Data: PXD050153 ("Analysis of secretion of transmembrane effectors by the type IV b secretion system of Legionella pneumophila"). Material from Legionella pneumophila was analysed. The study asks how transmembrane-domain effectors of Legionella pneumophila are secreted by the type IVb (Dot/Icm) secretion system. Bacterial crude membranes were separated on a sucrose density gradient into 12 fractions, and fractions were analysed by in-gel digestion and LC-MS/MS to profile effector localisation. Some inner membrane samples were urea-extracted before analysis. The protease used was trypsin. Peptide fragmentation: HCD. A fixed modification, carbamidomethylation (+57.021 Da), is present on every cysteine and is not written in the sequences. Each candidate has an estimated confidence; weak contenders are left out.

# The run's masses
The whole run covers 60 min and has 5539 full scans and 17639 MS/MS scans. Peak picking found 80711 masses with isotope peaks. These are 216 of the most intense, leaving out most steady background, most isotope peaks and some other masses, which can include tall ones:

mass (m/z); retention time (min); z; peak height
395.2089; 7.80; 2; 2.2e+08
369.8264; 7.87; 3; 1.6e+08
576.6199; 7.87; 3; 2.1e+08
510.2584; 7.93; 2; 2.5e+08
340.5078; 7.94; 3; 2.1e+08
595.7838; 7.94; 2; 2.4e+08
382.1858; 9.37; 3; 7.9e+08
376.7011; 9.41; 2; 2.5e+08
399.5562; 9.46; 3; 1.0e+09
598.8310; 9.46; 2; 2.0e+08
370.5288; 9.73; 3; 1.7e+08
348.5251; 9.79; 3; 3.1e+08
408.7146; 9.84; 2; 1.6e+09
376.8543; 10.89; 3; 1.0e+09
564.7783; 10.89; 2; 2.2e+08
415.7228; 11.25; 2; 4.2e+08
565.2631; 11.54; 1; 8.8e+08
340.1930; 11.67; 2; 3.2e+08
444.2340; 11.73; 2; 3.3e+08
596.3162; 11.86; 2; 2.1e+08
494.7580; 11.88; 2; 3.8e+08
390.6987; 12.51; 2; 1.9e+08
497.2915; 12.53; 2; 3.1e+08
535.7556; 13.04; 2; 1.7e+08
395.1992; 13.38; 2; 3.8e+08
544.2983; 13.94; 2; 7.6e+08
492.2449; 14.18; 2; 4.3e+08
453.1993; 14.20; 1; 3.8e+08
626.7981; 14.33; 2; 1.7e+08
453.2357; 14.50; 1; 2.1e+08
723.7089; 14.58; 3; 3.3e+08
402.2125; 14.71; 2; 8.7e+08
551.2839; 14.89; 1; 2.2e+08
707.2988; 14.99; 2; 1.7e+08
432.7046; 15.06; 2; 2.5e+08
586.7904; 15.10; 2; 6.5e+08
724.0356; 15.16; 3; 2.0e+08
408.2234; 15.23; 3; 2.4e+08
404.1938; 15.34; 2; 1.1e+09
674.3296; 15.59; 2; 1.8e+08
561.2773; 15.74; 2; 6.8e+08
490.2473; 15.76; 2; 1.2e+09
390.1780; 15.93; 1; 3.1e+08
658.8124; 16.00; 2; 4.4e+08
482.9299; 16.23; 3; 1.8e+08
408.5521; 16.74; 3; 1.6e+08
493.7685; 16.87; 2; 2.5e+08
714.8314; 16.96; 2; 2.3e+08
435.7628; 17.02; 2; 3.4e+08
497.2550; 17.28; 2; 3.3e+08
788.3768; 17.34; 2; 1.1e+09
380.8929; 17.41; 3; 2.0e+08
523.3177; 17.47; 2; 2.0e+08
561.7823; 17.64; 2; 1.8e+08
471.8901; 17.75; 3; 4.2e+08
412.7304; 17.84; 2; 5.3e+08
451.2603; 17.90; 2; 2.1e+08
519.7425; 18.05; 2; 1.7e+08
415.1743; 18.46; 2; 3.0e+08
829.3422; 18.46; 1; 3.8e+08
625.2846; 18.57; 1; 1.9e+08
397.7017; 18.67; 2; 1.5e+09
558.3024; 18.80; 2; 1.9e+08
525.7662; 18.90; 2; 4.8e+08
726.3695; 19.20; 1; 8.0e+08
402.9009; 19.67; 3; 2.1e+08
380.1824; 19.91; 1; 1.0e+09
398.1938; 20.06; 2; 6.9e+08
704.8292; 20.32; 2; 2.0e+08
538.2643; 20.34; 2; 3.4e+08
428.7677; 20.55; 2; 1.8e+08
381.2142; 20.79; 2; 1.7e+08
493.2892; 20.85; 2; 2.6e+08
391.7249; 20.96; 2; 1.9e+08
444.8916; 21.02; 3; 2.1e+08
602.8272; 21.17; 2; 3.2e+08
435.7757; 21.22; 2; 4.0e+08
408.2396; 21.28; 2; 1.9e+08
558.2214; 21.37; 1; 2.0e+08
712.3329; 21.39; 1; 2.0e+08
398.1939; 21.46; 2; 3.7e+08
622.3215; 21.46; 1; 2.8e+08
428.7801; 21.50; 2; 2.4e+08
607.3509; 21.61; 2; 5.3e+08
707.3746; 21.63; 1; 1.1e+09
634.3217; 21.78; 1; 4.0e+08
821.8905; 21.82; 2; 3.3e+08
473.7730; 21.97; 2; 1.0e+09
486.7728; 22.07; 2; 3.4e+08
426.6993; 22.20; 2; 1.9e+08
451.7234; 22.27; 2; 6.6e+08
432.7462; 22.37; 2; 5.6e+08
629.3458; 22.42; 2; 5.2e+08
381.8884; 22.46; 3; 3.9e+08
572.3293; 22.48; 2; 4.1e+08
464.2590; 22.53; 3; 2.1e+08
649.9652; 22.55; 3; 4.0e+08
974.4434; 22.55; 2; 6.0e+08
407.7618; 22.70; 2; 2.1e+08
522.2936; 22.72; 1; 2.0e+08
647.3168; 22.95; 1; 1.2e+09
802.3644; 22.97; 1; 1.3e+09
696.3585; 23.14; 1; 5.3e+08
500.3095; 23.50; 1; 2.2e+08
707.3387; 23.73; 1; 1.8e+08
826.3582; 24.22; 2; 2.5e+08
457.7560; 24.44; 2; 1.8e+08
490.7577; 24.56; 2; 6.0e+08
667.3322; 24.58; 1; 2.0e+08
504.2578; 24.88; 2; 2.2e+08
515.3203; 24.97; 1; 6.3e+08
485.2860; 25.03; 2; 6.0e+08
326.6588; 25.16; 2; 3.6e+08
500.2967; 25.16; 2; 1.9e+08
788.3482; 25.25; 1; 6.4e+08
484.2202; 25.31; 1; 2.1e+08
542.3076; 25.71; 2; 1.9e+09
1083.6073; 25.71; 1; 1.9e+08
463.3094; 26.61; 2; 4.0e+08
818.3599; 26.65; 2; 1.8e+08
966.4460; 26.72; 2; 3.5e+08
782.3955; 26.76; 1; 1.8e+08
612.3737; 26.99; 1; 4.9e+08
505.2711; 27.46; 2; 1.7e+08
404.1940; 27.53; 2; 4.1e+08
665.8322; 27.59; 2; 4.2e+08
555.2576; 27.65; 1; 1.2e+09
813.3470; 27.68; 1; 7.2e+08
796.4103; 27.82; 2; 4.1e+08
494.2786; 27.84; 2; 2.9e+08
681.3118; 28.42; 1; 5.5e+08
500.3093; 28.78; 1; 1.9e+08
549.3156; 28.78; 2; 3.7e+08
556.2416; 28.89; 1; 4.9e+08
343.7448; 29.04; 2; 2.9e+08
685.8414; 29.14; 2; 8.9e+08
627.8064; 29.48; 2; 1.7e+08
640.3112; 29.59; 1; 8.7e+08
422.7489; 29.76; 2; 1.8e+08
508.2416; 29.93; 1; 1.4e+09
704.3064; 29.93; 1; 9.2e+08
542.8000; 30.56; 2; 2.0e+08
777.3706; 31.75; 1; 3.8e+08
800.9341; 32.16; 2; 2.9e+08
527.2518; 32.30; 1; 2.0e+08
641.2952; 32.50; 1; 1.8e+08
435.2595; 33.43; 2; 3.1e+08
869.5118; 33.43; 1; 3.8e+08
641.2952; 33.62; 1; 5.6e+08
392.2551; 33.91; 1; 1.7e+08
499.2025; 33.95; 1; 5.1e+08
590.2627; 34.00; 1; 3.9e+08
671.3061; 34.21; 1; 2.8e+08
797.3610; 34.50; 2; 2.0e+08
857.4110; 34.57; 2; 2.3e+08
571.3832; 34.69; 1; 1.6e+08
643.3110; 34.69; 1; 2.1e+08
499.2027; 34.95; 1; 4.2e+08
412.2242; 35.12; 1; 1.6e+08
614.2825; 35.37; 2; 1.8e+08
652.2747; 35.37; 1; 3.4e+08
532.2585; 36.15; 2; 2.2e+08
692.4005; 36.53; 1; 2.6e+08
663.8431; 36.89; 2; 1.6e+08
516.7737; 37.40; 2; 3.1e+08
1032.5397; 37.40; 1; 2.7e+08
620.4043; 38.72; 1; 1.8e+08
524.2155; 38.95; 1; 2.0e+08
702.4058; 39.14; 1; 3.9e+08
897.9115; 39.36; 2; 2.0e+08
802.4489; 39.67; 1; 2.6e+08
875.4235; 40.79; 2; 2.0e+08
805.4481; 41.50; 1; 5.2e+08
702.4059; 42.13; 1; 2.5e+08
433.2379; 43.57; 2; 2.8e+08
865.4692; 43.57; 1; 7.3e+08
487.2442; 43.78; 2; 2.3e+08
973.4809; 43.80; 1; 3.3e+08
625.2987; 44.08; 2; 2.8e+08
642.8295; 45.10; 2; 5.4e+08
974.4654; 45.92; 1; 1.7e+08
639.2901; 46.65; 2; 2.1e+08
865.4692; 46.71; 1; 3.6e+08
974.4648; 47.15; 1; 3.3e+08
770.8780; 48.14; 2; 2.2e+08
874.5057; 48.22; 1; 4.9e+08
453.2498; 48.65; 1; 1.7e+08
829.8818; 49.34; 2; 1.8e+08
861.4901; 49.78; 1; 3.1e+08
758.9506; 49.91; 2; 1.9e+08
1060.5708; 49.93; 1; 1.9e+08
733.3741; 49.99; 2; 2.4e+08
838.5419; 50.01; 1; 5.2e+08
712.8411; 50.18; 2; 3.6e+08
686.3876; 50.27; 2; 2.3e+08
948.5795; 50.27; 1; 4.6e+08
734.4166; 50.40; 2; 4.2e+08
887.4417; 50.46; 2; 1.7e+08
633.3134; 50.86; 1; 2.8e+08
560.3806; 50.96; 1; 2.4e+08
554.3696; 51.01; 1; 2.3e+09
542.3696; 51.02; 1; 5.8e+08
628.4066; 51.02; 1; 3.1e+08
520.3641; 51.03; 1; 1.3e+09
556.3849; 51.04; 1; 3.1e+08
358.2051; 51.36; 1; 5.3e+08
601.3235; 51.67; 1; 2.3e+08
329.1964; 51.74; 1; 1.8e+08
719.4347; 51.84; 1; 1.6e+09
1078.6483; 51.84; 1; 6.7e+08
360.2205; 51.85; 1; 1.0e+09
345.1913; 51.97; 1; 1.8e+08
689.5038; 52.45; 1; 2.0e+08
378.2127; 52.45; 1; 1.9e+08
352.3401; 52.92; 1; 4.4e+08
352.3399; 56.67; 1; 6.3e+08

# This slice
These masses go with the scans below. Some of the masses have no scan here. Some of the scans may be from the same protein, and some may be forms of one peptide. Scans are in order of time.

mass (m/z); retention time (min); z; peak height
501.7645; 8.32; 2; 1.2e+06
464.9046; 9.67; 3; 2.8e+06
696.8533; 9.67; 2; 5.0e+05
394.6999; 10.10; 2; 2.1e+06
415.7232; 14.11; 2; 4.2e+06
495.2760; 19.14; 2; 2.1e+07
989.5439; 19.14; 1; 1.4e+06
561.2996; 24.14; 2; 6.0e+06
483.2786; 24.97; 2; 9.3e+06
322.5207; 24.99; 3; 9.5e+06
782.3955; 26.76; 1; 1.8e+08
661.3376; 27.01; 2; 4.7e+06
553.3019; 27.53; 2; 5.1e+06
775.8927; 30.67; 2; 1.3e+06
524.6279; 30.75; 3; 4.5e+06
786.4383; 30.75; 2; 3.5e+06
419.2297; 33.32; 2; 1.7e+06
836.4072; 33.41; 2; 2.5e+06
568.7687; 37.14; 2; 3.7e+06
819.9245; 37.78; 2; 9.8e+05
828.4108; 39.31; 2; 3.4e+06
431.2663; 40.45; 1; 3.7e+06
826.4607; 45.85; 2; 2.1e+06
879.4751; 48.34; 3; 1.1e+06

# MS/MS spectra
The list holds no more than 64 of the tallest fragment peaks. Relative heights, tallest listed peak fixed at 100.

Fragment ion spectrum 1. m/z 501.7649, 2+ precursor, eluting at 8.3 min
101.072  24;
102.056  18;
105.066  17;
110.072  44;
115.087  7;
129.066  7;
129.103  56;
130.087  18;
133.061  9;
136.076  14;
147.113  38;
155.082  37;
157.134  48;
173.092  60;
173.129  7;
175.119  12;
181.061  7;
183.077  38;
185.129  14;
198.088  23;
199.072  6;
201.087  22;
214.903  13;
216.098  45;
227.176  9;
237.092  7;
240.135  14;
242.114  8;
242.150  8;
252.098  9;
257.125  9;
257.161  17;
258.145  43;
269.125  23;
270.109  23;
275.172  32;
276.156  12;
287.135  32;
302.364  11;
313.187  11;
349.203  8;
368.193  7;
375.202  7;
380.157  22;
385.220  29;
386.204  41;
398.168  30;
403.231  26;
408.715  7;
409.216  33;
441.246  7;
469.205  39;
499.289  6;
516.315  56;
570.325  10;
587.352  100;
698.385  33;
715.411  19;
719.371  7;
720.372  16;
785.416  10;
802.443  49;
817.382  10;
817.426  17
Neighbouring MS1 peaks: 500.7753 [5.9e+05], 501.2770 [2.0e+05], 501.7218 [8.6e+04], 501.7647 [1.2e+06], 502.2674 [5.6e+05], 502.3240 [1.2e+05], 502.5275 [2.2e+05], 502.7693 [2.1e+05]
Annotated peaks:
| m/z | ion |
|---|---|
| 147.113 | y1 +K |
| 275.172 | y2 +Q |
| 403.231 | y3 +Q |
| 516.315 | y4 +L |
| 587.352 | y5 +A |
| 715.411 | y6 +Q |
| 802.443 | y7 +S |
| 201.087 | b2 +EA |
| 129.103 | y1-H2O |
| 130.087 | y1-NH3 |
| 257.161 | y2-H2O |
| 258.145 | y2-NH3 |
| 385.220 | y3-H2O |
| 386.204 | y3-NH3 |
| 499.289 | y4-NH3 |
| 570.325 | y5-NH3 |
| 698.385 | y6-NH3 |
| 785.416 | y7-NH3 |
| 183.077 | b2-H2O |
| 270.109 | b3-H2O |
| 398.168 | b4-H2O |
| 469.205 | b5-H2O |
| 102.056 | a1 |
| 173.092 | a2 |
| 157.134 | AL-CO internal |
| 185.129 | AL internal |
| 198.088 | SQ-H2O internal |
| 216.098 | SQ internal |
| 242.150 | LQ internal |
| 257.125 | QQ internal |
| 269.125 | ASQ-H2O internal |
| 287.135 | ASQ internal |
| 313.187 | QAL internal |
| 441.246 | QALQ internal |
| 101.072 | imm Q |
Matches:
- EASQALQQK, almost certain
Protein: 27 kDa outer membrane protein (dsbA_2, A0A128ZWM7)

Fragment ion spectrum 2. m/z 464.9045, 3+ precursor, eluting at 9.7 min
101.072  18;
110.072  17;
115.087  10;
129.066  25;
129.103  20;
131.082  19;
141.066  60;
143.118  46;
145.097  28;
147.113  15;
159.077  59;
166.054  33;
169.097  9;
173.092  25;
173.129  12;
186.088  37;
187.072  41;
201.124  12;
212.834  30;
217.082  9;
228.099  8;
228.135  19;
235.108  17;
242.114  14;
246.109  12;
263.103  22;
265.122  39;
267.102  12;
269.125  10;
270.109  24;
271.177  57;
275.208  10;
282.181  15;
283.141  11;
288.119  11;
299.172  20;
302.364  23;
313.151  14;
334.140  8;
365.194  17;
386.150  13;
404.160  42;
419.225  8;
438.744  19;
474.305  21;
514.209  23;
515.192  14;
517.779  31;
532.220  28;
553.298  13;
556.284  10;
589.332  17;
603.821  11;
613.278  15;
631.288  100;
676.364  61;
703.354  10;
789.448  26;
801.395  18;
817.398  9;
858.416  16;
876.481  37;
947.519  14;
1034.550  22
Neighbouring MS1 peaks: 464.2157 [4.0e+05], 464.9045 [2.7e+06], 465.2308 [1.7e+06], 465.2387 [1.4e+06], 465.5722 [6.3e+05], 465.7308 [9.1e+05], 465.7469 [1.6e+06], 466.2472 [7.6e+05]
Annotated peaks:
| m/z | ion |
|---|---|
| 147.113 | y1 +K |
| 275.208 | y2 +K |
| 474.305 | y4 +AQ |
| 589.332 | y5 +D |
| 676.364 | y6 +S |
| 789.448 | y7 +L |
| 876.481 | y8 +S |
| 438.744 | y8++ |
| 947.519 | y9 +A |
| 1034.550 | y10 +S |
| 517.779 | y10++ |
| 553.298 | y11++ +A |
| 603.821 | y12++ +T |
| 187.072 | b2 +AD |
| 288.119 | b3 +T |
| 129.103 | y1-H2O |
| 270.109 | b3-H2O |
| 159.077 | a2 |
| 228.099 | SAS-H2O internal |
| 246.109 | SAS internal |
| 101.072 | imm Q |
Matches:
- ADTASASLSDAQKK, almost certain
Protein: 27 kDa outer membrane protein (dsbA_2, A0A128ZWM7)

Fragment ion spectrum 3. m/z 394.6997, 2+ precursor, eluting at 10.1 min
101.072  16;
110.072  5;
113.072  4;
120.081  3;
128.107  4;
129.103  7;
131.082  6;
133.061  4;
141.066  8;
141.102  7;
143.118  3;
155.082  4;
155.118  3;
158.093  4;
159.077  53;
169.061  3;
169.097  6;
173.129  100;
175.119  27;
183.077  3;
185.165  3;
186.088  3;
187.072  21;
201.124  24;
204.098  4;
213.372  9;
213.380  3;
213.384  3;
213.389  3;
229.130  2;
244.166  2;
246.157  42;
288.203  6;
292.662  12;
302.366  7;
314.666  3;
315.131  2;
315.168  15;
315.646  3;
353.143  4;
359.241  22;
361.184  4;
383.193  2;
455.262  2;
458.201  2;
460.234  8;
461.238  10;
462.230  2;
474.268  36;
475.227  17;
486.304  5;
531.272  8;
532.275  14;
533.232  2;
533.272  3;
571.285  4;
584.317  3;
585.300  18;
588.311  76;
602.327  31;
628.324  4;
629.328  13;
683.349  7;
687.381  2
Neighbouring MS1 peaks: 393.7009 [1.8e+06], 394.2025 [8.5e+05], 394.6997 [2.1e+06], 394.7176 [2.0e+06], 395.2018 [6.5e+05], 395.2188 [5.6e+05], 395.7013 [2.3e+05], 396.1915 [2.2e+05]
Annotated peaks:
| m/z | ion |
|---|---|
| 175.119 | y1 +R |
| 288.203 | y2 +I |
| 359.241 | y3 +A |
| 474.268 | y4 +D |
| 602.327 | y5 +Q |
| 187.072 | b2 +DA |
| 315.131 | b3 +Q |
| 158.093 | y1-NH3 |
| 584.317 | y5-H2O |
| 585.300 | y5-NH3 |
| 292.662 | y5-H2O++ |
| 169.061 | b2-H2O |
| 159.077 | a2 |
| 101.072 | imm Q |
Matches:
- DAQDAIR, almost certain
Protein: Elongation factor 4 (lepA, Q5ZUD2)

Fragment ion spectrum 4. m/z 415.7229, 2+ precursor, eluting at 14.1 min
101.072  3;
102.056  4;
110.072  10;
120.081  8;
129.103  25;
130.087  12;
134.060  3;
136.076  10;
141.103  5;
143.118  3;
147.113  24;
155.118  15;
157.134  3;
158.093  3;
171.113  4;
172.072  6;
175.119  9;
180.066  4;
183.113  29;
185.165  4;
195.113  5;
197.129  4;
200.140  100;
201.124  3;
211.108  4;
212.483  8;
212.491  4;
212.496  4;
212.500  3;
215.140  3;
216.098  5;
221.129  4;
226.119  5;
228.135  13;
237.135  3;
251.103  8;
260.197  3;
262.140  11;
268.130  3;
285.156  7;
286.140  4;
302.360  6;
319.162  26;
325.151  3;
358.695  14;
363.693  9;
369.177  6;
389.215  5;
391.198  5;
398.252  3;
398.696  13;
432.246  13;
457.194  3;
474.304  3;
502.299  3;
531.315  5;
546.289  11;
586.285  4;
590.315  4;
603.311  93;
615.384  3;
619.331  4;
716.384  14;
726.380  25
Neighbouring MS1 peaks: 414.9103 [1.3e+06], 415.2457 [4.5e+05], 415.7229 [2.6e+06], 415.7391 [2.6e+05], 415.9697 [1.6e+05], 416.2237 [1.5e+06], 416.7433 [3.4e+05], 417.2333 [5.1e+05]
Annotated peaks:
| m/z | ion |
|---|---|
| 147.113 | y1 +K |
| 262.140 | y2 +D |
| 319.162 | y3 +G |
| 432.246 | y4 +L |
| 546.289 | y5 +N |
| 603.311 | y6 +G |
| 228.135 | b2 +NL |
| 285.156 | b3 +G |
| 129.103 | y1-H2O |
| 130.087 | y1-NH3 |
| 586.285 | y6-NH3 |
| 211.108 | b2-NH3 |
| 268.130 | b3-NH3 |
| 200.140 | a2 |
| 143.118 | LG-CO internal |
| 171.113 | LG internal |
| 172.072 | GN internal |
| 286.140 | LGD internal |
Matches:
- NLGNLGDK, almost certain
Protein: Large ribosomal subunit protein bL9 (rplI, Q5ZV51)

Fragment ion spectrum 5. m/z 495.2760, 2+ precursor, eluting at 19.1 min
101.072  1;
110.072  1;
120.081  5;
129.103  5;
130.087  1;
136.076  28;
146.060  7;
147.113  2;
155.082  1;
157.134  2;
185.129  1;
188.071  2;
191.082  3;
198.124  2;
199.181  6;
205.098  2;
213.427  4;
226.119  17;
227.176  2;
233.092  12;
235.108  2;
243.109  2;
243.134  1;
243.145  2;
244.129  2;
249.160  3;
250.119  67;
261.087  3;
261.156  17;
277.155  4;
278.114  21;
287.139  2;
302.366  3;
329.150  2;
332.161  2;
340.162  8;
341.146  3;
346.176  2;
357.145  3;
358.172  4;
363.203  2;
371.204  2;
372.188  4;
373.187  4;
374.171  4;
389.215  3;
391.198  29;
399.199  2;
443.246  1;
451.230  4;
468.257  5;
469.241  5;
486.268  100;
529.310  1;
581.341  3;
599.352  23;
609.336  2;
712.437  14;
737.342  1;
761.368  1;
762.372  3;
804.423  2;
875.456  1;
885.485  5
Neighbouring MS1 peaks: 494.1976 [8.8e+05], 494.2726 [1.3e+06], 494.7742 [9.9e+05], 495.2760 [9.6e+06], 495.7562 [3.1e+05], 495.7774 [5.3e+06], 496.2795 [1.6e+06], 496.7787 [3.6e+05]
Annotated peaks:
| m/z | ion |
|---|---|
| 147.113 | y1 +K |
| 261.156 | y2 +N |
| 389.215 | y3 +Q |
| 486.268 | y4 +P |
| 599.352 | y5 +I |
| 712.437 | y6 +L |
| 278.114 | b2 +NY |
| 391.198 | b3 +L |
| 129.103 | y1-H2O |
| 130.087 | y1-NH3 |
| 243.145 | y2-H2O |
| 244.129 | y2-NH3 |
| 371.204 | y3-H2O |
| 372.188 | y3-NH3 |
| 468.257 | y4-H2O |
| 469.241 | y4-NH3 |
| 261.087 | b2-NH3 |
| 373.187 | b3-H2O |
| 374.171 | b3-NH3 |
| 250.119 | a2 |
| 363.203 | a3 |
| 198.124 | PQ-CO internal |
| 199.181 | LI-CO internal |
| 226.119 | PQ internal |
| 227.176 | LI internal |
| 243.109 | QN internal |
| 249.160 | YL-CO internal |
| 277.155 | YL internal |
| 340.162 | PQN internal |
| 101.072 | imm Q |
| 136.076 | imm Y |
Matches:
- NYLIPQNK, almost certain
Protein: Large ribosomal subunit protein bL9 (rplI, Q5ZV51)

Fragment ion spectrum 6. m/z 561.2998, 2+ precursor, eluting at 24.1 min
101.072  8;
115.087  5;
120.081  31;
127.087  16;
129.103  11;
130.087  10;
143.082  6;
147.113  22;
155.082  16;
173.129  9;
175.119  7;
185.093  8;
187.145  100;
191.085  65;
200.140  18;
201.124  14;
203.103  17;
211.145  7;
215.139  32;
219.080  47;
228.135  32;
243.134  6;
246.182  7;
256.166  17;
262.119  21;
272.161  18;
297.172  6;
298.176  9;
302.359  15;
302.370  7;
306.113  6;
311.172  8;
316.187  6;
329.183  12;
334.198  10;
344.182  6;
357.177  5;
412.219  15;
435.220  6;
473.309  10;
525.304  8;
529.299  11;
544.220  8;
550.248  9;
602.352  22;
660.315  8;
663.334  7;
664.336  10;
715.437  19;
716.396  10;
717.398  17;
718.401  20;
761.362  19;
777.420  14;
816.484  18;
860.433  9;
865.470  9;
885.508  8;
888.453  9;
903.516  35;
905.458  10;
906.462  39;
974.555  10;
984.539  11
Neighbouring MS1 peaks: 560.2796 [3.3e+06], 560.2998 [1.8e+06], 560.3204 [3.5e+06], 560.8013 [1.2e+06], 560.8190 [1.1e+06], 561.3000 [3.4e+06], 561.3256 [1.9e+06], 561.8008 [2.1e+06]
Annotated peaks:
| m/z | ion |
|---|---|
| 147.113 | y1 +K |
| 246.182 | y2 +V |
| 473.309 | y4 +NL |
| 602.352 | y5 +E |
| 715.437 | y6 +I |
| 816.484 | y7 +T |
| 903.516 | y8 +S |
| 974.555 | y9 +A |
| 219.080 | b2 +M(ox)A |
| 306.113 | b3 +S |
| 129.103 | y1-H2O |
| 130.087 | y1-NH3 |
| 885.508 | y8-H2O |
| 155.082 | b2-CH4SO |
| 191.085 | a2 |
| 529.299 | prec-CH4SO++ |
| 344.182 | TIE internal |
| 357.177 | IEN internal |
Matches:
- M(ox)ASTIENLVK, almost certain
Protein: 27 kDa outer membrane protein (dsbA_2, A0A128ZWM7)

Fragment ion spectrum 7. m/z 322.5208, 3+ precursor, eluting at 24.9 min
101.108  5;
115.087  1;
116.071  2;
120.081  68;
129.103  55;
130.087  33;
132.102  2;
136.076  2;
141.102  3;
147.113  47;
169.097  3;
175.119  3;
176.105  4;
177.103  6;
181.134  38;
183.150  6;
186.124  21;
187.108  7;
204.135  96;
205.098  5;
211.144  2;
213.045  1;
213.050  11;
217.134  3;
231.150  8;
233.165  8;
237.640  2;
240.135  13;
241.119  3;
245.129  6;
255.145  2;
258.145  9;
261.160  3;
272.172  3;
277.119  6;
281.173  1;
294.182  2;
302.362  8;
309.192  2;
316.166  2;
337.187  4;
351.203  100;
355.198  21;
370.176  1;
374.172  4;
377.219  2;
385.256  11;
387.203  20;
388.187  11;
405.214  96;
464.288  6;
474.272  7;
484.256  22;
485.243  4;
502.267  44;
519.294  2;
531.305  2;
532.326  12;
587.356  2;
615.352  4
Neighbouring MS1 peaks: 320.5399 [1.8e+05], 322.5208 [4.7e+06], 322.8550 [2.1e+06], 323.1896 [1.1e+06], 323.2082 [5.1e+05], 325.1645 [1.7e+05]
Annotated peaks:
| m/z | ion |
|---|---|
| 147.113 | y1 +K |
| 204.135 | y2 +G |
| 351.203 | y3 +F |
| 176.105 | y3++ |
| 464.288 | y4 +I |
| 281.173 | y5++ +P |
| 258.145 | b2 +KE |
| 405.214 | b3 +F |
| 502.267 | b4 +P |
| 615.352 | b5 +I |
| 129.103 | y1-H2O |
| 130.087 | y1-NH3 |
| 186.124 | y2-H2O |
| 187.108 | y2-NH3 |
| 240.135 | b2-H2O |
| 241.119 | b2-NH3 |
| 387.203 | b3-H2O |
| 388.187 | b3-NH3 |
| 484.256 | b4-H2O |
| 485.243 | b4-NH3 |
| 101.108 | a1 |
| 377.219 | a3 |
| 474.272 | a4 |
| 587.356 | a5 |
| 177.103 | FG-CO internal |
| 183.150 | PI-CO internal |
| 205.098 | FG internal |
| 211.144 | PI internal |
| 217.134 | FP-CO internal |
| 233.165 | IF-CO internal |
| 245.129 | FP internal |
| 261.160 | IF internal |
| 277.119 | EF internal |
| 374.172 | EFP internal |
| 120.081 | imm F |
Matches:
- KEFPIFGK, almost certain
Protein: 27 kDa outer membrane protein (dsbA_2, A0A128ZWM7)

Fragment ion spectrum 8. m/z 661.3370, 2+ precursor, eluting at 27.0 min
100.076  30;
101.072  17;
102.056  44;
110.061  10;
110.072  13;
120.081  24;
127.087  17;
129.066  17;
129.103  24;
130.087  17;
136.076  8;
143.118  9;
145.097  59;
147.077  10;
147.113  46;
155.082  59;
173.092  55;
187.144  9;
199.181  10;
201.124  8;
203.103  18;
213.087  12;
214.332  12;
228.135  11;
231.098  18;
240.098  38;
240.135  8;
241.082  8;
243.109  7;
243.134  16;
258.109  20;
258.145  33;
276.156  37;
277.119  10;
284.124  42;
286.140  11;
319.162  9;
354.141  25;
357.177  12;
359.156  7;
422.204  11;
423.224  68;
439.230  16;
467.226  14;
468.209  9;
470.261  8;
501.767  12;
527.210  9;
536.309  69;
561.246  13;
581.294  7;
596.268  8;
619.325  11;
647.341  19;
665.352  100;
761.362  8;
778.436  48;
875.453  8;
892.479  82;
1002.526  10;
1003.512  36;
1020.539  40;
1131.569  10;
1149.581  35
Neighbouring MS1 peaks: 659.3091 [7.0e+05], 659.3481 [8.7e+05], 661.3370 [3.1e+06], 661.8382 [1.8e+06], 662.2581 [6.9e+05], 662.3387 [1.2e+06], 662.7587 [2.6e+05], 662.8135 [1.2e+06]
Annotated peaks:
| m/z | ion |
|---|---|
| 147.113 | y1 +K |
| 276.156 | y2 +E |
| 423.224 | y3 +F |
| 536.309 | y4 +L |
| 665.352 | y5 +E |
| 778.436 | y6 +I |
| 892.479 | y7 +N |
| 1020.539 | y8 +Q |
| 1149.581 | y9 +E |
| 173.092 | b2 +AT |
| 129.103 | y1-H2O |
| 130.087 | y1-NH3 |
| 258.145 | y2-H2O |
| 647.341 | y5-H2O |
| 875.453 | y7-NH3 |
| 1002.526 | y8-H2O |
| 1003.512 | y8-NH3 |
| 501.767 | y8-H2O++ |
| 1131.569 | y9-H2O |
| 155.082 | b2-H2O |
| 284.124 | b3-H2O |
| 527.210 | b5-NH3 |
| 145.097 | a2 |
| 203.103 | TE-CO internal |
| 213.087 | TE-H2O internal |
| 228.135 | NI internal |
| 231.098 | TE internal |
| 240.098 | EQ-H2O internal |
| 243.109 | QN internal |
| 243.134 | IE internal |
| 258.109 | EQ internal |
| 277.119 | FE internal |
| 357.177 | NIE internal |
| 359.156 | TEQ internal |
| 470.261 | NIEL internal |
| 101.072 | imm Q |
| 102.056 | imm E |
| 120.081 | imm F |
Matches:
- ATEQNIELFEK, almost certain
Protein: Large ribosomal subunit protein bL9 (rplI, Q5ZV51)

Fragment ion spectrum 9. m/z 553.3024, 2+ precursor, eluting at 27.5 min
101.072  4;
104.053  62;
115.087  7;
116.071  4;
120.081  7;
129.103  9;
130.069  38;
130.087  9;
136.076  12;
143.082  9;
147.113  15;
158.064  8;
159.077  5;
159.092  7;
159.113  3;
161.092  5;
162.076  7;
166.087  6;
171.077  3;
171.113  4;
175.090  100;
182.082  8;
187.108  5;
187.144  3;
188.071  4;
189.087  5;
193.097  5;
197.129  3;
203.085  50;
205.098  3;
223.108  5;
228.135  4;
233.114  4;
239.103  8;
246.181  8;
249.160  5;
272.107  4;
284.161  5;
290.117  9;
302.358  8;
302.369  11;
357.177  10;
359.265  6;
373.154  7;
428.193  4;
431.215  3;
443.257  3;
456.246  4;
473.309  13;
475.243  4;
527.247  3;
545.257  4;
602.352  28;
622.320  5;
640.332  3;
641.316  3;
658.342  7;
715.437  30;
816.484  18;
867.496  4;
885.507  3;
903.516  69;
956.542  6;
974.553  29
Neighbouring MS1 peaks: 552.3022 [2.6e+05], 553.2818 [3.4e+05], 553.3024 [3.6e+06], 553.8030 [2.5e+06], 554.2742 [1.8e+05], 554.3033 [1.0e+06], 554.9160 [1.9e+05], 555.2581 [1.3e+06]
Compared with scan 6, the neutral mass is about 15.99 Da lighter. The peaks in common include that scan's y1, y2, y4, y5, y6, y7, y8 and y9. Moved by the same mass: that scan's b2 to 203.085, b3 to 290.117.
Annotated peaks:
| m/z | ion |
|---|---|
| 147.113 | y1 +K |
| 246.181 | y2 +V |
| 359.265 | y3 +L |
| 473.309 | y4 +N |
| 602.352 | y5 +E |
| 715.437 | y6 +I |
| 816.484 | y7 +T |
| 903.516 | y8 +S |
| 974.553 | y9 +A |
| 203.085 | b2 +MA |
| 290.117 | b3 +S |
| 129.103 | y1-H2O |
| 130.087 | y1-NH3 |
| 885.507 | y8-H2O |
| 443.257 | y8-H2O++ |
| 956.542 | y9-H2O |
| 272.107 | b3-H2O |
| 373.154 | b4-H2O |
| 175.090 | a2 |
| 159.077 | AS internal |
| 161.092 | ST-CO internal |
| 171.077 | ST-H2O internal |
| 189.087 | ST internal |
| 228.135 | NL internal |
| 357.177 | IEN internal |
| 431.215 | STIE internal |
| 456.246 | ENLV internal |
| 104.053 | imm M |
Matches:
- MASTIENLVK, almost certain
Protein: 27 kDa outer membrane protein (dsbA_2, A0A128ZWM7)

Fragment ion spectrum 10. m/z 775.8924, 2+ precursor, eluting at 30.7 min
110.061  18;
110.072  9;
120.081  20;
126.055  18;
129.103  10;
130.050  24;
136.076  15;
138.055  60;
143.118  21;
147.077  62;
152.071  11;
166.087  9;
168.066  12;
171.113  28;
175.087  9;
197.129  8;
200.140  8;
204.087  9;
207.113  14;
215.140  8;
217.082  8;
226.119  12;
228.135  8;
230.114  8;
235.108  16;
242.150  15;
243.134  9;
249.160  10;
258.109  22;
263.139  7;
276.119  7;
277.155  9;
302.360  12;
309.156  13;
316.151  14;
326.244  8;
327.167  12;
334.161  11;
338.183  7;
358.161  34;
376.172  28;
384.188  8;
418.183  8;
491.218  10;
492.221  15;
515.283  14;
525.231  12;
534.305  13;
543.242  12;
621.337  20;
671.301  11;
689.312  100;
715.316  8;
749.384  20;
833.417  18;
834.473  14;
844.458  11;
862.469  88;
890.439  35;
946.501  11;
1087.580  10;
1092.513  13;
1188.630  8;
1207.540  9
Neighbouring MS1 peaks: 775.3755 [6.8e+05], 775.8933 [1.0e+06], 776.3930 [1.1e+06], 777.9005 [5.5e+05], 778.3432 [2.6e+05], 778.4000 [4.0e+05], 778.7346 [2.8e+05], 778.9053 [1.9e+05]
Annotated peaks:
| m/z | ion |
|---|---|
| 147.077 | y1 +Q |
| 276.119 | y2 +E |
| 689.312 | y7 |
| 515.283 | b5 |
| 749.384 | b7 +SF |
| 862.469 | b8 +I |
| 1087.580 | b11 +PGA |
| 1188.630 | b12 +T |
| 130.050 | y1-NH3 |
| 258.109 | y2-H2O |
| 671.301 | y7-H2O |
| 384.188 | b4-H2O |
| 844.458 | b8-H2O |
| 834.473 | a8 |
| 226.119 | PGA internal |
| 230.114 | GAT internal |
| 327.167 | PGAT internal |
| 543.242 | PGATSE internal |
| 120.081 | imm F |
Matches:
- KGSEISFIPGATSEQ, almost certain
Protein: 27 kDa outer membrane protein (dsbA_2, A0A128ZWM7)

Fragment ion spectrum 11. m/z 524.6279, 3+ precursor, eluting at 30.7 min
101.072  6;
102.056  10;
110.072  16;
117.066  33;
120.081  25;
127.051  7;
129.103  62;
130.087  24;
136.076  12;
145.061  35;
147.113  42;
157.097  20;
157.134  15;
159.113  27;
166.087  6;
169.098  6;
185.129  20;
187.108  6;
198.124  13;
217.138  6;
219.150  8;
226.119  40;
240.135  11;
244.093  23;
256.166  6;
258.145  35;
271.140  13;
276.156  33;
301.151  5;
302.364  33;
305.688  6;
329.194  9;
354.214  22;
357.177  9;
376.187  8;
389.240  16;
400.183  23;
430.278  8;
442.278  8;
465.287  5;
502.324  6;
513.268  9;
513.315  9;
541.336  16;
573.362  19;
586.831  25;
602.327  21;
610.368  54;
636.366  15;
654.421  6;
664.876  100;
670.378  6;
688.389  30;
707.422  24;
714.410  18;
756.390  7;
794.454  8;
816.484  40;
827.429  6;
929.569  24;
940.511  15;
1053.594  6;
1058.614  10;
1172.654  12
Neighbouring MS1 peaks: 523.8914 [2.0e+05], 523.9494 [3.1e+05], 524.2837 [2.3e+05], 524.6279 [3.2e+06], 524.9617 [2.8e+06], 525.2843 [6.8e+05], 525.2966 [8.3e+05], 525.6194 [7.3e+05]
Annotated peaks:
| m/z | ion |
|---|---|
| 147.113 | y1 +K |
| 276.156 | y2 +E |
| 389.240 | y3 +I |
| 502.324 | y4 +L |
| 573.362 | y5 +A |
| 688.389 | y6 +D |
| 816.484 | y7 +K |
| 929.569 | y8 +I |
| 465.287 | y8++ |
| 1058.614 | y9 +E |
| 1172.654 | y10 +N |
| 586.831 | y10++ |
| 636.366 | y11++ +V |
| 664.876 | y12++ +G |
| 714.410 | y13++ +V |
| 145.061 | b2 +GS |
| 301.151 | b4 +VG |
| 756.390 | b8 |
| 129.103 | y1-H2O |
| 130.087 | y1-NH3 |
| 258.145 | y2-H2O |
| 670.378 | y6-H2O |
| 127.051 | b2-H2O |
| 226.119 | b3-H2O |
| 117.066 | a2 |
| 157.097 | VG internal |
| 157.134 | AL-CO internal |
| 159.113 | SV-CO internal |
| 169.098 | SV-H2O internal |
| 185.129 | AL internal |
| 187.108 | SV internal |
| 244.093 | NE internal |
| 256.166 | VGV internal |
| 271.140 | GVN internal |
| 357.177 | NEI internal |
| 400.183 | GVNE internal |
| 102.056 | imm E |
Matches:
- GSVGVNEIKDALIEK, almost certain
Protein: Large ribosomal subunit protein bL9 (rplI, Q5ZV51)

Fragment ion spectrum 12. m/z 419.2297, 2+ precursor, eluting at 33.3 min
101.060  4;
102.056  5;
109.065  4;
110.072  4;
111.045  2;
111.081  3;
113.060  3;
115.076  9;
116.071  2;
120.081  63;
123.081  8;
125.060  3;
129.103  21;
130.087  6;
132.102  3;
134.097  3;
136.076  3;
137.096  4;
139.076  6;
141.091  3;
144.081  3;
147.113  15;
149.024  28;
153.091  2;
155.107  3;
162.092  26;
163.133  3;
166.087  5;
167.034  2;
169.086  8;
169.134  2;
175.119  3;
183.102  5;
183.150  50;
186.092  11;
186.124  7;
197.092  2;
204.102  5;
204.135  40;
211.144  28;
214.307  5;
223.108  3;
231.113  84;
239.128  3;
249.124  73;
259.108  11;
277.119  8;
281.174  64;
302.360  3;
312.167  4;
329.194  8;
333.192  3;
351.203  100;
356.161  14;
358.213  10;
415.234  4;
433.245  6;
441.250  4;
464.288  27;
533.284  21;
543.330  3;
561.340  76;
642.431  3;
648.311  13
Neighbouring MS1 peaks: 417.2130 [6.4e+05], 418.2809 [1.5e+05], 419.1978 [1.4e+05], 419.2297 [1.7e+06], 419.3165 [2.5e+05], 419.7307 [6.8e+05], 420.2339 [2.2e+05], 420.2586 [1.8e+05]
Compared with scan 7, this peptide measures about 128.10 Da lighter. Shared peaks include that scan's y1, y2, y3, y4 and y5++. Moved by the same mass: that scan's b3 to 277.119 (b2 here).
Annotated peaks:
| m/z | ion |
|---|---|
| 147.113 | y1 +K |
| 204.135 | y2 +G |
| 351.203 | y3 +F |
| 464.288 | y4 +I |
| 561.340 | y5 +P |
| 281.174 | y5++ |
| 277.119 | b2 +EF |
| 129.103 | y1-H2O |
| 130.087 | y1-NH3 |
| 186.124 | y2-H2O |
| 333.192 | y3-H2O |
| 259.108 | b2-H2O |
| 356.161 | b3-H2O |
| 102.056 | a1 |
| 249.124 | a2 |
| 183.150 | PI-CO internal |
| 211.144 | PI internal |
| 358.213 | FPI internal |
| 415.234 | PIFG internal |
| 120.081 | imm F |
Matches:
- EFPIFGK, highly likely
Protein: 27 kDa outer membrane protein (dsbA_2, A0A128ZWM7)

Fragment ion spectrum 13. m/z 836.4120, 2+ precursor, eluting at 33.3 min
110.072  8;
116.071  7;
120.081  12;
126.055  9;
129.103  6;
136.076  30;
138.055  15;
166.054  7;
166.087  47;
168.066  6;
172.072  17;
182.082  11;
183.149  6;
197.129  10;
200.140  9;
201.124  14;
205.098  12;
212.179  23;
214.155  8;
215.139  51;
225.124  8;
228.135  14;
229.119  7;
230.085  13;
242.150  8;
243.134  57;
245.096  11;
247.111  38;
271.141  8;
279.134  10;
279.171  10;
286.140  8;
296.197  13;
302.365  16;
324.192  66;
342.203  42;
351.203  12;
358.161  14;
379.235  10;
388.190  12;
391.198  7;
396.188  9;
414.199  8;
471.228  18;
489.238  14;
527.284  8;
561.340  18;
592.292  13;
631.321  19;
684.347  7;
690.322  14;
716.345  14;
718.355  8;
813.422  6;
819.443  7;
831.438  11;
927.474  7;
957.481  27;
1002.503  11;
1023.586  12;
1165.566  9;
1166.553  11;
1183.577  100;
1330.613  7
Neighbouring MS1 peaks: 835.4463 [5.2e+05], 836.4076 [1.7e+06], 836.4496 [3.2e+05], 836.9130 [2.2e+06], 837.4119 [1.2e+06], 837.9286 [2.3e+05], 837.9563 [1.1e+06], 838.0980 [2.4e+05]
Annotated peaks:
| m/z | ion |
|---|---|
| 182.082 | y1 +Y |
| 690.322 | y6 |
| 957.481 | y9 +GPL |
| 1183.577 | y11 +PE |
| 592.292 | y11++ |
| 1330.613 | y12 +M(ox) |
| 243.134 | b2 +EI |
| 342.203 | b3 +V |
| 489.238 | b4 +M(ox) |
| 1165.566 | y11-H2O |
| 1166.553 | y11-NH3 |
| 225.124 | b2-H2O |
| 324.192 | b3-H2O |
| 471.228 | b4-H2O |
| 215.139 | a2 |
| 172.072 | GN internal |
| 201.124 | SI internal |
| 245.096 | M(ox)P internal |
| 247.111 | VM(ox) internal |
| 631.321 | PEGPLH internal |
| 110.072 | imm H |
| 136.076 | imm Y |
Matches:
- EIVM(ox)PEGPLHSIGNY, more likely than not
Protein: Large ribosomal subunit protein bL9 (rplI, Q5ZV51), if the peptide is right

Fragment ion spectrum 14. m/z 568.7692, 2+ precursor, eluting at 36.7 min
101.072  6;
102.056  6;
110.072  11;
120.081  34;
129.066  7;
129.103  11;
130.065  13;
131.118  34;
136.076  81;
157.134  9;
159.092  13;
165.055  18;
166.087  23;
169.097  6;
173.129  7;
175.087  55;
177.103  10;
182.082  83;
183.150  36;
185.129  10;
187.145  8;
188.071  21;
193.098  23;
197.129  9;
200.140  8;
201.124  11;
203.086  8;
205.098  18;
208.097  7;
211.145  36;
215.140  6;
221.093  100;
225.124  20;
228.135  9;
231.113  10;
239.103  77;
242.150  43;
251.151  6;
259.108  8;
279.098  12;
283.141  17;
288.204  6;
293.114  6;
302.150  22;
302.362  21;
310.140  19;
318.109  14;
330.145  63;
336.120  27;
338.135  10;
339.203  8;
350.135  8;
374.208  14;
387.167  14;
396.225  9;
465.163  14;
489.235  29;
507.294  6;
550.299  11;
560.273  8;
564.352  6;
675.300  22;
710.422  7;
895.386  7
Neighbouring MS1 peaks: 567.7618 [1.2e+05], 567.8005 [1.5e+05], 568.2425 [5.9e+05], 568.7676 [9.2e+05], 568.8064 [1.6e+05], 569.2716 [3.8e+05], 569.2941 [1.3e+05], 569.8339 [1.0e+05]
Annotated peaks: no assignments
Matches: no reliable match

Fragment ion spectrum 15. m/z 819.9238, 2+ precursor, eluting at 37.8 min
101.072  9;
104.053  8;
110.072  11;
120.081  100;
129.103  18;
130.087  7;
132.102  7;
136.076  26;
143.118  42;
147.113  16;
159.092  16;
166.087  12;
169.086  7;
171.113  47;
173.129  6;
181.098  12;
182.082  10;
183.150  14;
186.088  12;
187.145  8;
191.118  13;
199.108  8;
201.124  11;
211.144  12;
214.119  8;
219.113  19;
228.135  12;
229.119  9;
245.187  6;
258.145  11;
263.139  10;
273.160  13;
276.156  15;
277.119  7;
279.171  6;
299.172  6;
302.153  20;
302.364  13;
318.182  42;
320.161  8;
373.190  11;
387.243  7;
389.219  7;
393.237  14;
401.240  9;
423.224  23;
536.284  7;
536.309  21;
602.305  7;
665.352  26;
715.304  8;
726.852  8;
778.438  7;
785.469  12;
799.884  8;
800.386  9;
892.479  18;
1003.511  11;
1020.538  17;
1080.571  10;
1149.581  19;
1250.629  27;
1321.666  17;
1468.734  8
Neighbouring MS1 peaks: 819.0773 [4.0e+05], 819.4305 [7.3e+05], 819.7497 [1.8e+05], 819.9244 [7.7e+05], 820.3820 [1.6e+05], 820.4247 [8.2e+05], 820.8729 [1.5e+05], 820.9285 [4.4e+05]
Relative to scan 8, this peptide measures about 317.17 Da heavier. The peaks in common include that scan's y2, y3, y4, y5, y6, y7, y8 and y9.
Annotated peaks:
| m/z | ion |
|---|---|
| 147.113 | y1 +K |
| 276.156 | y2 +E |
| 423.224 | y3 +F |
| 536.309 | y4 +L |
| 665.352 | y5 +E |
| 778.438 | y6 +I |
| 892.479 | y7 +N |
| 1020.538 | y8 +Q |
| 1149.581 | y9 +E |
| 1250.629 | y10 +T |
| 1321.666 | y11 +A |
| 1468.734 | y12 +F |
| 171.113 | b2 +AV |
| 318.182 | b3 +F |
| 389.219 | b4 +A |
| 129.103 | y1-H2O |
| 130.087 | y1-NH3 |
| 258.145 | y2-H2O |
| 1003.511 | y8-NH3 |
| 143.118 | a2 |
| 191.118 | FA-CO internal |
| 219.113 | FA internal |
| 228.135 | NI internal |
| 277.119 | FE internal |
| 302.153 | FAT-H2O internal |
| 320.161 | FAT internal |
| 101.072 | imm Q |
| 120.081 | imm F |
Matches:
- AVFATEQNIELFEK, almost certain
Protein: Large ribosomal subunit protein bL9 (rplI, Q5ZV51)

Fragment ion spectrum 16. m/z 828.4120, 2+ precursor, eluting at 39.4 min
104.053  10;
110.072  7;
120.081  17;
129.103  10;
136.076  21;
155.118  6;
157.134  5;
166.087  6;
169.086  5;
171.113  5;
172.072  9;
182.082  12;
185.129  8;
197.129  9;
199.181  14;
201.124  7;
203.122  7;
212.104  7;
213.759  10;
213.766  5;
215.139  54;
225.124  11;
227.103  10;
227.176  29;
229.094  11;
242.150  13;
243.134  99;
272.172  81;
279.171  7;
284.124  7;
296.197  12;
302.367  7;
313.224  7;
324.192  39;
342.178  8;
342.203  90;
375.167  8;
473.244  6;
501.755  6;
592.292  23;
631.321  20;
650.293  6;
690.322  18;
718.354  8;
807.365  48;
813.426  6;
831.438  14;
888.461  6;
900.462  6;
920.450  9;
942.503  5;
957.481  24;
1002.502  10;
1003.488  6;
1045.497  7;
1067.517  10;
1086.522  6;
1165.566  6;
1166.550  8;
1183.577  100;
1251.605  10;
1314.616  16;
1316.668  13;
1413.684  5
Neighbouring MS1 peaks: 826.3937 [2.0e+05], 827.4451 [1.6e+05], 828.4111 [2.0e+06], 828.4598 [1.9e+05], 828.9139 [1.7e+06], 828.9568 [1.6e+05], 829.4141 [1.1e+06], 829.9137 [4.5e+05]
Annotated peaks:
| m/z | ion |
|---|---|
| 182.082 | y1 +Y |
| 690.322 | y6 |
| 900.462 | y8 +PL |
| 957.481 | y9 +G |
| 1086.522 | y10 +E |
| 1183.577 | y11 +P |
| 592.292 | y11++ |
| 1314.616 | y12 +M |
| 1413.684 | y13 +V |
| 243.134 | b2 +EI |
| 342.203 | b3 +V |
| 473.244 | b4 +M |
| 1165.566 | y11-H2O |
| 1166.550 | y11-NH3 |
| 225.124 | b2-H2O |
| 324.192 | b3-H2O |
| 215.139 | a2 |
| 171.113 | IG internal |
| 172.072 | GN internal |
| 201.124 | SI internal |
| 227.103 | PE internal |
| 284.124 | PEG internal |
| 631.321 | PEGPLH internal |
| 104.053 | imm M |
| 110.072 | imm H |
| 136.076 | imm Y |
Matches:
- EIVMPEGPLHSIGNY, almost certain
Protein: Large ribosomal subunit protein bL9 (rplI, Q5ZV51)

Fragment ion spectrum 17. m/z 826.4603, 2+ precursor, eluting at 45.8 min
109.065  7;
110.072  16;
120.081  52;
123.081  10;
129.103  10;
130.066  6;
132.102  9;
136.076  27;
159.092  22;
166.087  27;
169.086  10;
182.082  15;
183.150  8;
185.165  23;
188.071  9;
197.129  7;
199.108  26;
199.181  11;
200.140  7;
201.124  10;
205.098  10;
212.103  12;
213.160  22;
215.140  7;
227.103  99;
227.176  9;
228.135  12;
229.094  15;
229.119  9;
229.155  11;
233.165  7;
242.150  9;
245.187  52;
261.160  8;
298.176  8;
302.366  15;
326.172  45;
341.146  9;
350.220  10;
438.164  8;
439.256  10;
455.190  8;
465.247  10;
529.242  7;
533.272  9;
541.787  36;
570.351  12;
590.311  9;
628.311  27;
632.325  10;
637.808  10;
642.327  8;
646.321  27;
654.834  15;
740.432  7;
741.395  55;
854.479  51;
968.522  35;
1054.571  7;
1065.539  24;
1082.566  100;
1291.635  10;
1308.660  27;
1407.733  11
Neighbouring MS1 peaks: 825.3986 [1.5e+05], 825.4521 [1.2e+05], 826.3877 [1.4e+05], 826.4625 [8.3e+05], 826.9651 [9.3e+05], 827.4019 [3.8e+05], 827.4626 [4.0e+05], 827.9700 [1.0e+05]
Annotated peaks:
| m/z | ion |
|---|---|
| 132.102 | y1 +L |
| 245.187 | y2 +L |
| 570.351 | y5 +PEV |
| 213.160 | b2 +VI |
| 350.220 | b3 +H |
| 465.247 | b4 +D |
| 628.311 | b5 +Y |
| 741.395 | b6 +L |
| 854.479 | b7 +I |
| 968.522 | b8 +N |
| 1082.566 | b9 +N |
| 541.787 | b9++ |
| 590.311 | b10++ +P |
| 1308.660 | b11 +E |
| 654.834 | b11++ |
| 1407.733 | b12 +V |
| 227.176 | y2-H2O |
| 1065.539 | b9-NH3 |
| 533.272 | b9-NH3++ |
| 1291.635 | b11-NH3 |
| 646.321 | b11-NH3++ |
| 185.165 | a2 |
| 1054.571 | a9 |
| 199.108 | PE-CO internal |
| 200.140 | IN-CO internal |
| 201.124 | EV-CO internal |
| 212.103 | NP internal |
| 227.103 | PE internal |
| 228.135 | IN internal |
| 229.094 | NN internal |
| 229.119 | EV internal |
| 326.172 | PEV internal |
| 341.146 | NPE internal |
| 439.256 | PEVL internal |
| 455.190 | NNPE internal |
| 529.242 | IHDY internal |
| 110.072 | imm H |
| 136.076 | imm Y |
Matches:
- VIHDYLINNPEVLL, almost certain
Protein: 27 kDa outer membrane protein (dsbA_2, A0A128ZWM7)

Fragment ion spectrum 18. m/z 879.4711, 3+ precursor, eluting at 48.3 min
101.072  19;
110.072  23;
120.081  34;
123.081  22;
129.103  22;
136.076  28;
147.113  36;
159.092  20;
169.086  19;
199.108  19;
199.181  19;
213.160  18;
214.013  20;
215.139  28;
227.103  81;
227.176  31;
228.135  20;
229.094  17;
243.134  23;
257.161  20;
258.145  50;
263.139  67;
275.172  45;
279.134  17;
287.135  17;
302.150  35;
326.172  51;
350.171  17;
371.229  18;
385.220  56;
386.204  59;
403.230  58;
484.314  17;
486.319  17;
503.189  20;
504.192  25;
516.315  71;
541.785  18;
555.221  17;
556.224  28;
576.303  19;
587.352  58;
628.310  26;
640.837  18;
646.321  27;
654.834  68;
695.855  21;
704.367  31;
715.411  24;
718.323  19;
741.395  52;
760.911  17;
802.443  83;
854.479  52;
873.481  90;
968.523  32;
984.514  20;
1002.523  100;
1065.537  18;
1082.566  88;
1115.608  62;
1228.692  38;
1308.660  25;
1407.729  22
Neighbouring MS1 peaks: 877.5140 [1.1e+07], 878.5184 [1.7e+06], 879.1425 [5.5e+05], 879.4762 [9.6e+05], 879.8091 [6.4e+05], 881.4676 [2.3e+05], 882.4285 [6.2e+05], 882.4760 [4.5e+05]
Annotated peaks:
| m/z | ion |
|---|---|
| 147.113 | y1 +K |
| 275.172 | y2 +Q |
| 403.230 | y3 +Q |
| 516.315 | y4 +L |
| 587.352 | y5 +A |
| 715.411 | y6 +Q |
| 802.443 | y7 +S |
| 873.481 | y8 +A |
| 1002.523 | y9 +E |
| 1115.608 | y10 +L |
| 1228.692 | y11 +L |
| 213.160 | b2 +VI |
| 628.310 | b5 +HDY |
| 741.395 | b6 +L |
| 854.479 | b7 +I |
| 968.523 | b8 +N |
| 1082.566 | b9 +N |
| 541.785 | b9++ |
| 1308.660 | b11 +PE |
| 654.834 | b11++ |
| 1407.729 | b12 +V |
| 704.367 | b12++ |
| 760.911 | b13++ +L |
| 129.103 | y1-H2O |
| 257.161 | y2-H2O |
| 258.145 | y2-NH3 |
| 385.220 | y3-H2O |
| 386.204 | y3-NH3 |
| 984.514 | y9-H2O |
| 1065.537 | b9-NH3 |
| 646.321 | b11-NH3++ |
| 695.855 | b12-NH3++ |
| 199.108 | PE-CO internal |
| 199.181 | LI-CO internal |
| 215.139 | LE-CO internal |
| 227.103 | PE internal |
| 227.176 | LI internal |
| 228.135 | IN internal |
| 229.094 | NN internal |
| 243.134 | LE internal |
| 287.135 | ASQ internal |
| 326.172 | PEV internal |
| 101.072 | imm Q |
| 110.072 | imm H |
| 136.076 | imm Y |
Matches:
- VIHDYLINNPEVLLEASQALQQK selected as M+1, highly likely
Protein: 27 kDa outer membrane protein (dsbA_2, A0A128ZWM7)

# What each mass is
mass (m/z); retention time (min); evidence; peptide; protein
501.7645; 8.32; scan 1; EASQALQQK; 27 kDa outer membrane protein (A0A128ZWM7)
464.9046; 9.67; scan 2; ADTASASLSDAQKK; 27 kDa outer membrane protein (A0A128ZWM7)
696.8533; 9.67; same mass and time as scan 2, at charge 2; ADTASASLSDAQKK; 27 kDa outer membrane protein (A0A128ZWM7)
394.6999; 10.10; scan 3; DAQDAIR; lepA
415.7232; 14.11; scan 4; NLGNLGDK; rplI
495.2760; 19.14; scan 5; NYLIPQNK; rplI
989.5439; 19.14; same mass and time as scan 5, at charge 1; NYLIPQNK; rplI
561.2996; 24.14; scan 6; M(ox)ASTIENLVK; 27 kDa outer membrane protein (A0A128ZWM7)
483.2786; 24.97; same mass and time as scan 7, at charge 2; KEFPIFGK; 27 kDa outer membrane protein (A0A128ZWM7)
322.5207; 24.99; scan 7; KEFPIFGK; 27 kDa outer membrane protein (A0A128ZWM7)
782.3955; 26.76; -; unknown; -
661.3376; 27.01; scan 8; ATEQNIELFEK; rplI
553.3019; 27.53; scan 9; MASTIENLVK; 27 kDa outer membrane protein (A0A128ZWM7)
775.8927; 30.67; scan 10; KGSEISFIPGATSEQ; 27 kDa outer membrane protein (A0A128ZWM7)
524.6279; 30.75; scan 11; GSVGVNEIKDALIEK; rplI
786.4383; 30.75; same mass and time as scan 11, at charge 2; GSVGVNEIKDALIEK; rplI
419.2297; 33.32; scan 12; EFPIFGK; 27 kDa outer membrane protein (A0A128ZWM7)
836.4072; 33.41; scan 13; EIVM(ox)PEGPLHSIGNY (uncertain); rplI, if the peptide is right
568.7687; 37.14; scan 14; unknown; -
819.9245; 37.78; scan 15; AVFATEQNIELFEK; rplI
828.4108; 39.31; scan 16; EIVMPEGPLHSIGNY; rplI
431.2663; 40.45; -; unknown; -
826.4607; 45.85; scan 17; VIHDYLINNPEVLL; 27 kDa outer membrane protein (A0A128ZWM7)
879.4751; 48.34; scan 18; VIHDYLINNPEVLLEASQALQQK selected as M+1; 27 kDa outer membrane protein (A0A128ZWM7)

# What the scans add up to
- Scans 1, 2, 6, 7, 9, 10, 12, 17 and 18: 8 peptides of 27 kDa outer membrane protein (dsbA_2, A0A128ZWM7). These scans cover residues 24-37, 42-64, 115-124, 134-141 and 235-249 of its 261 residues.
- Scans 4, 5, 8, 11, 15 and 16: 6 peptides of Large ribosomal subunit protein bL9 (rplI, Q5ZV51). These scans cover residues 11-18, 28-49, 91-105 and 113-127 of its 149 residues. Scan 13 may belong here too.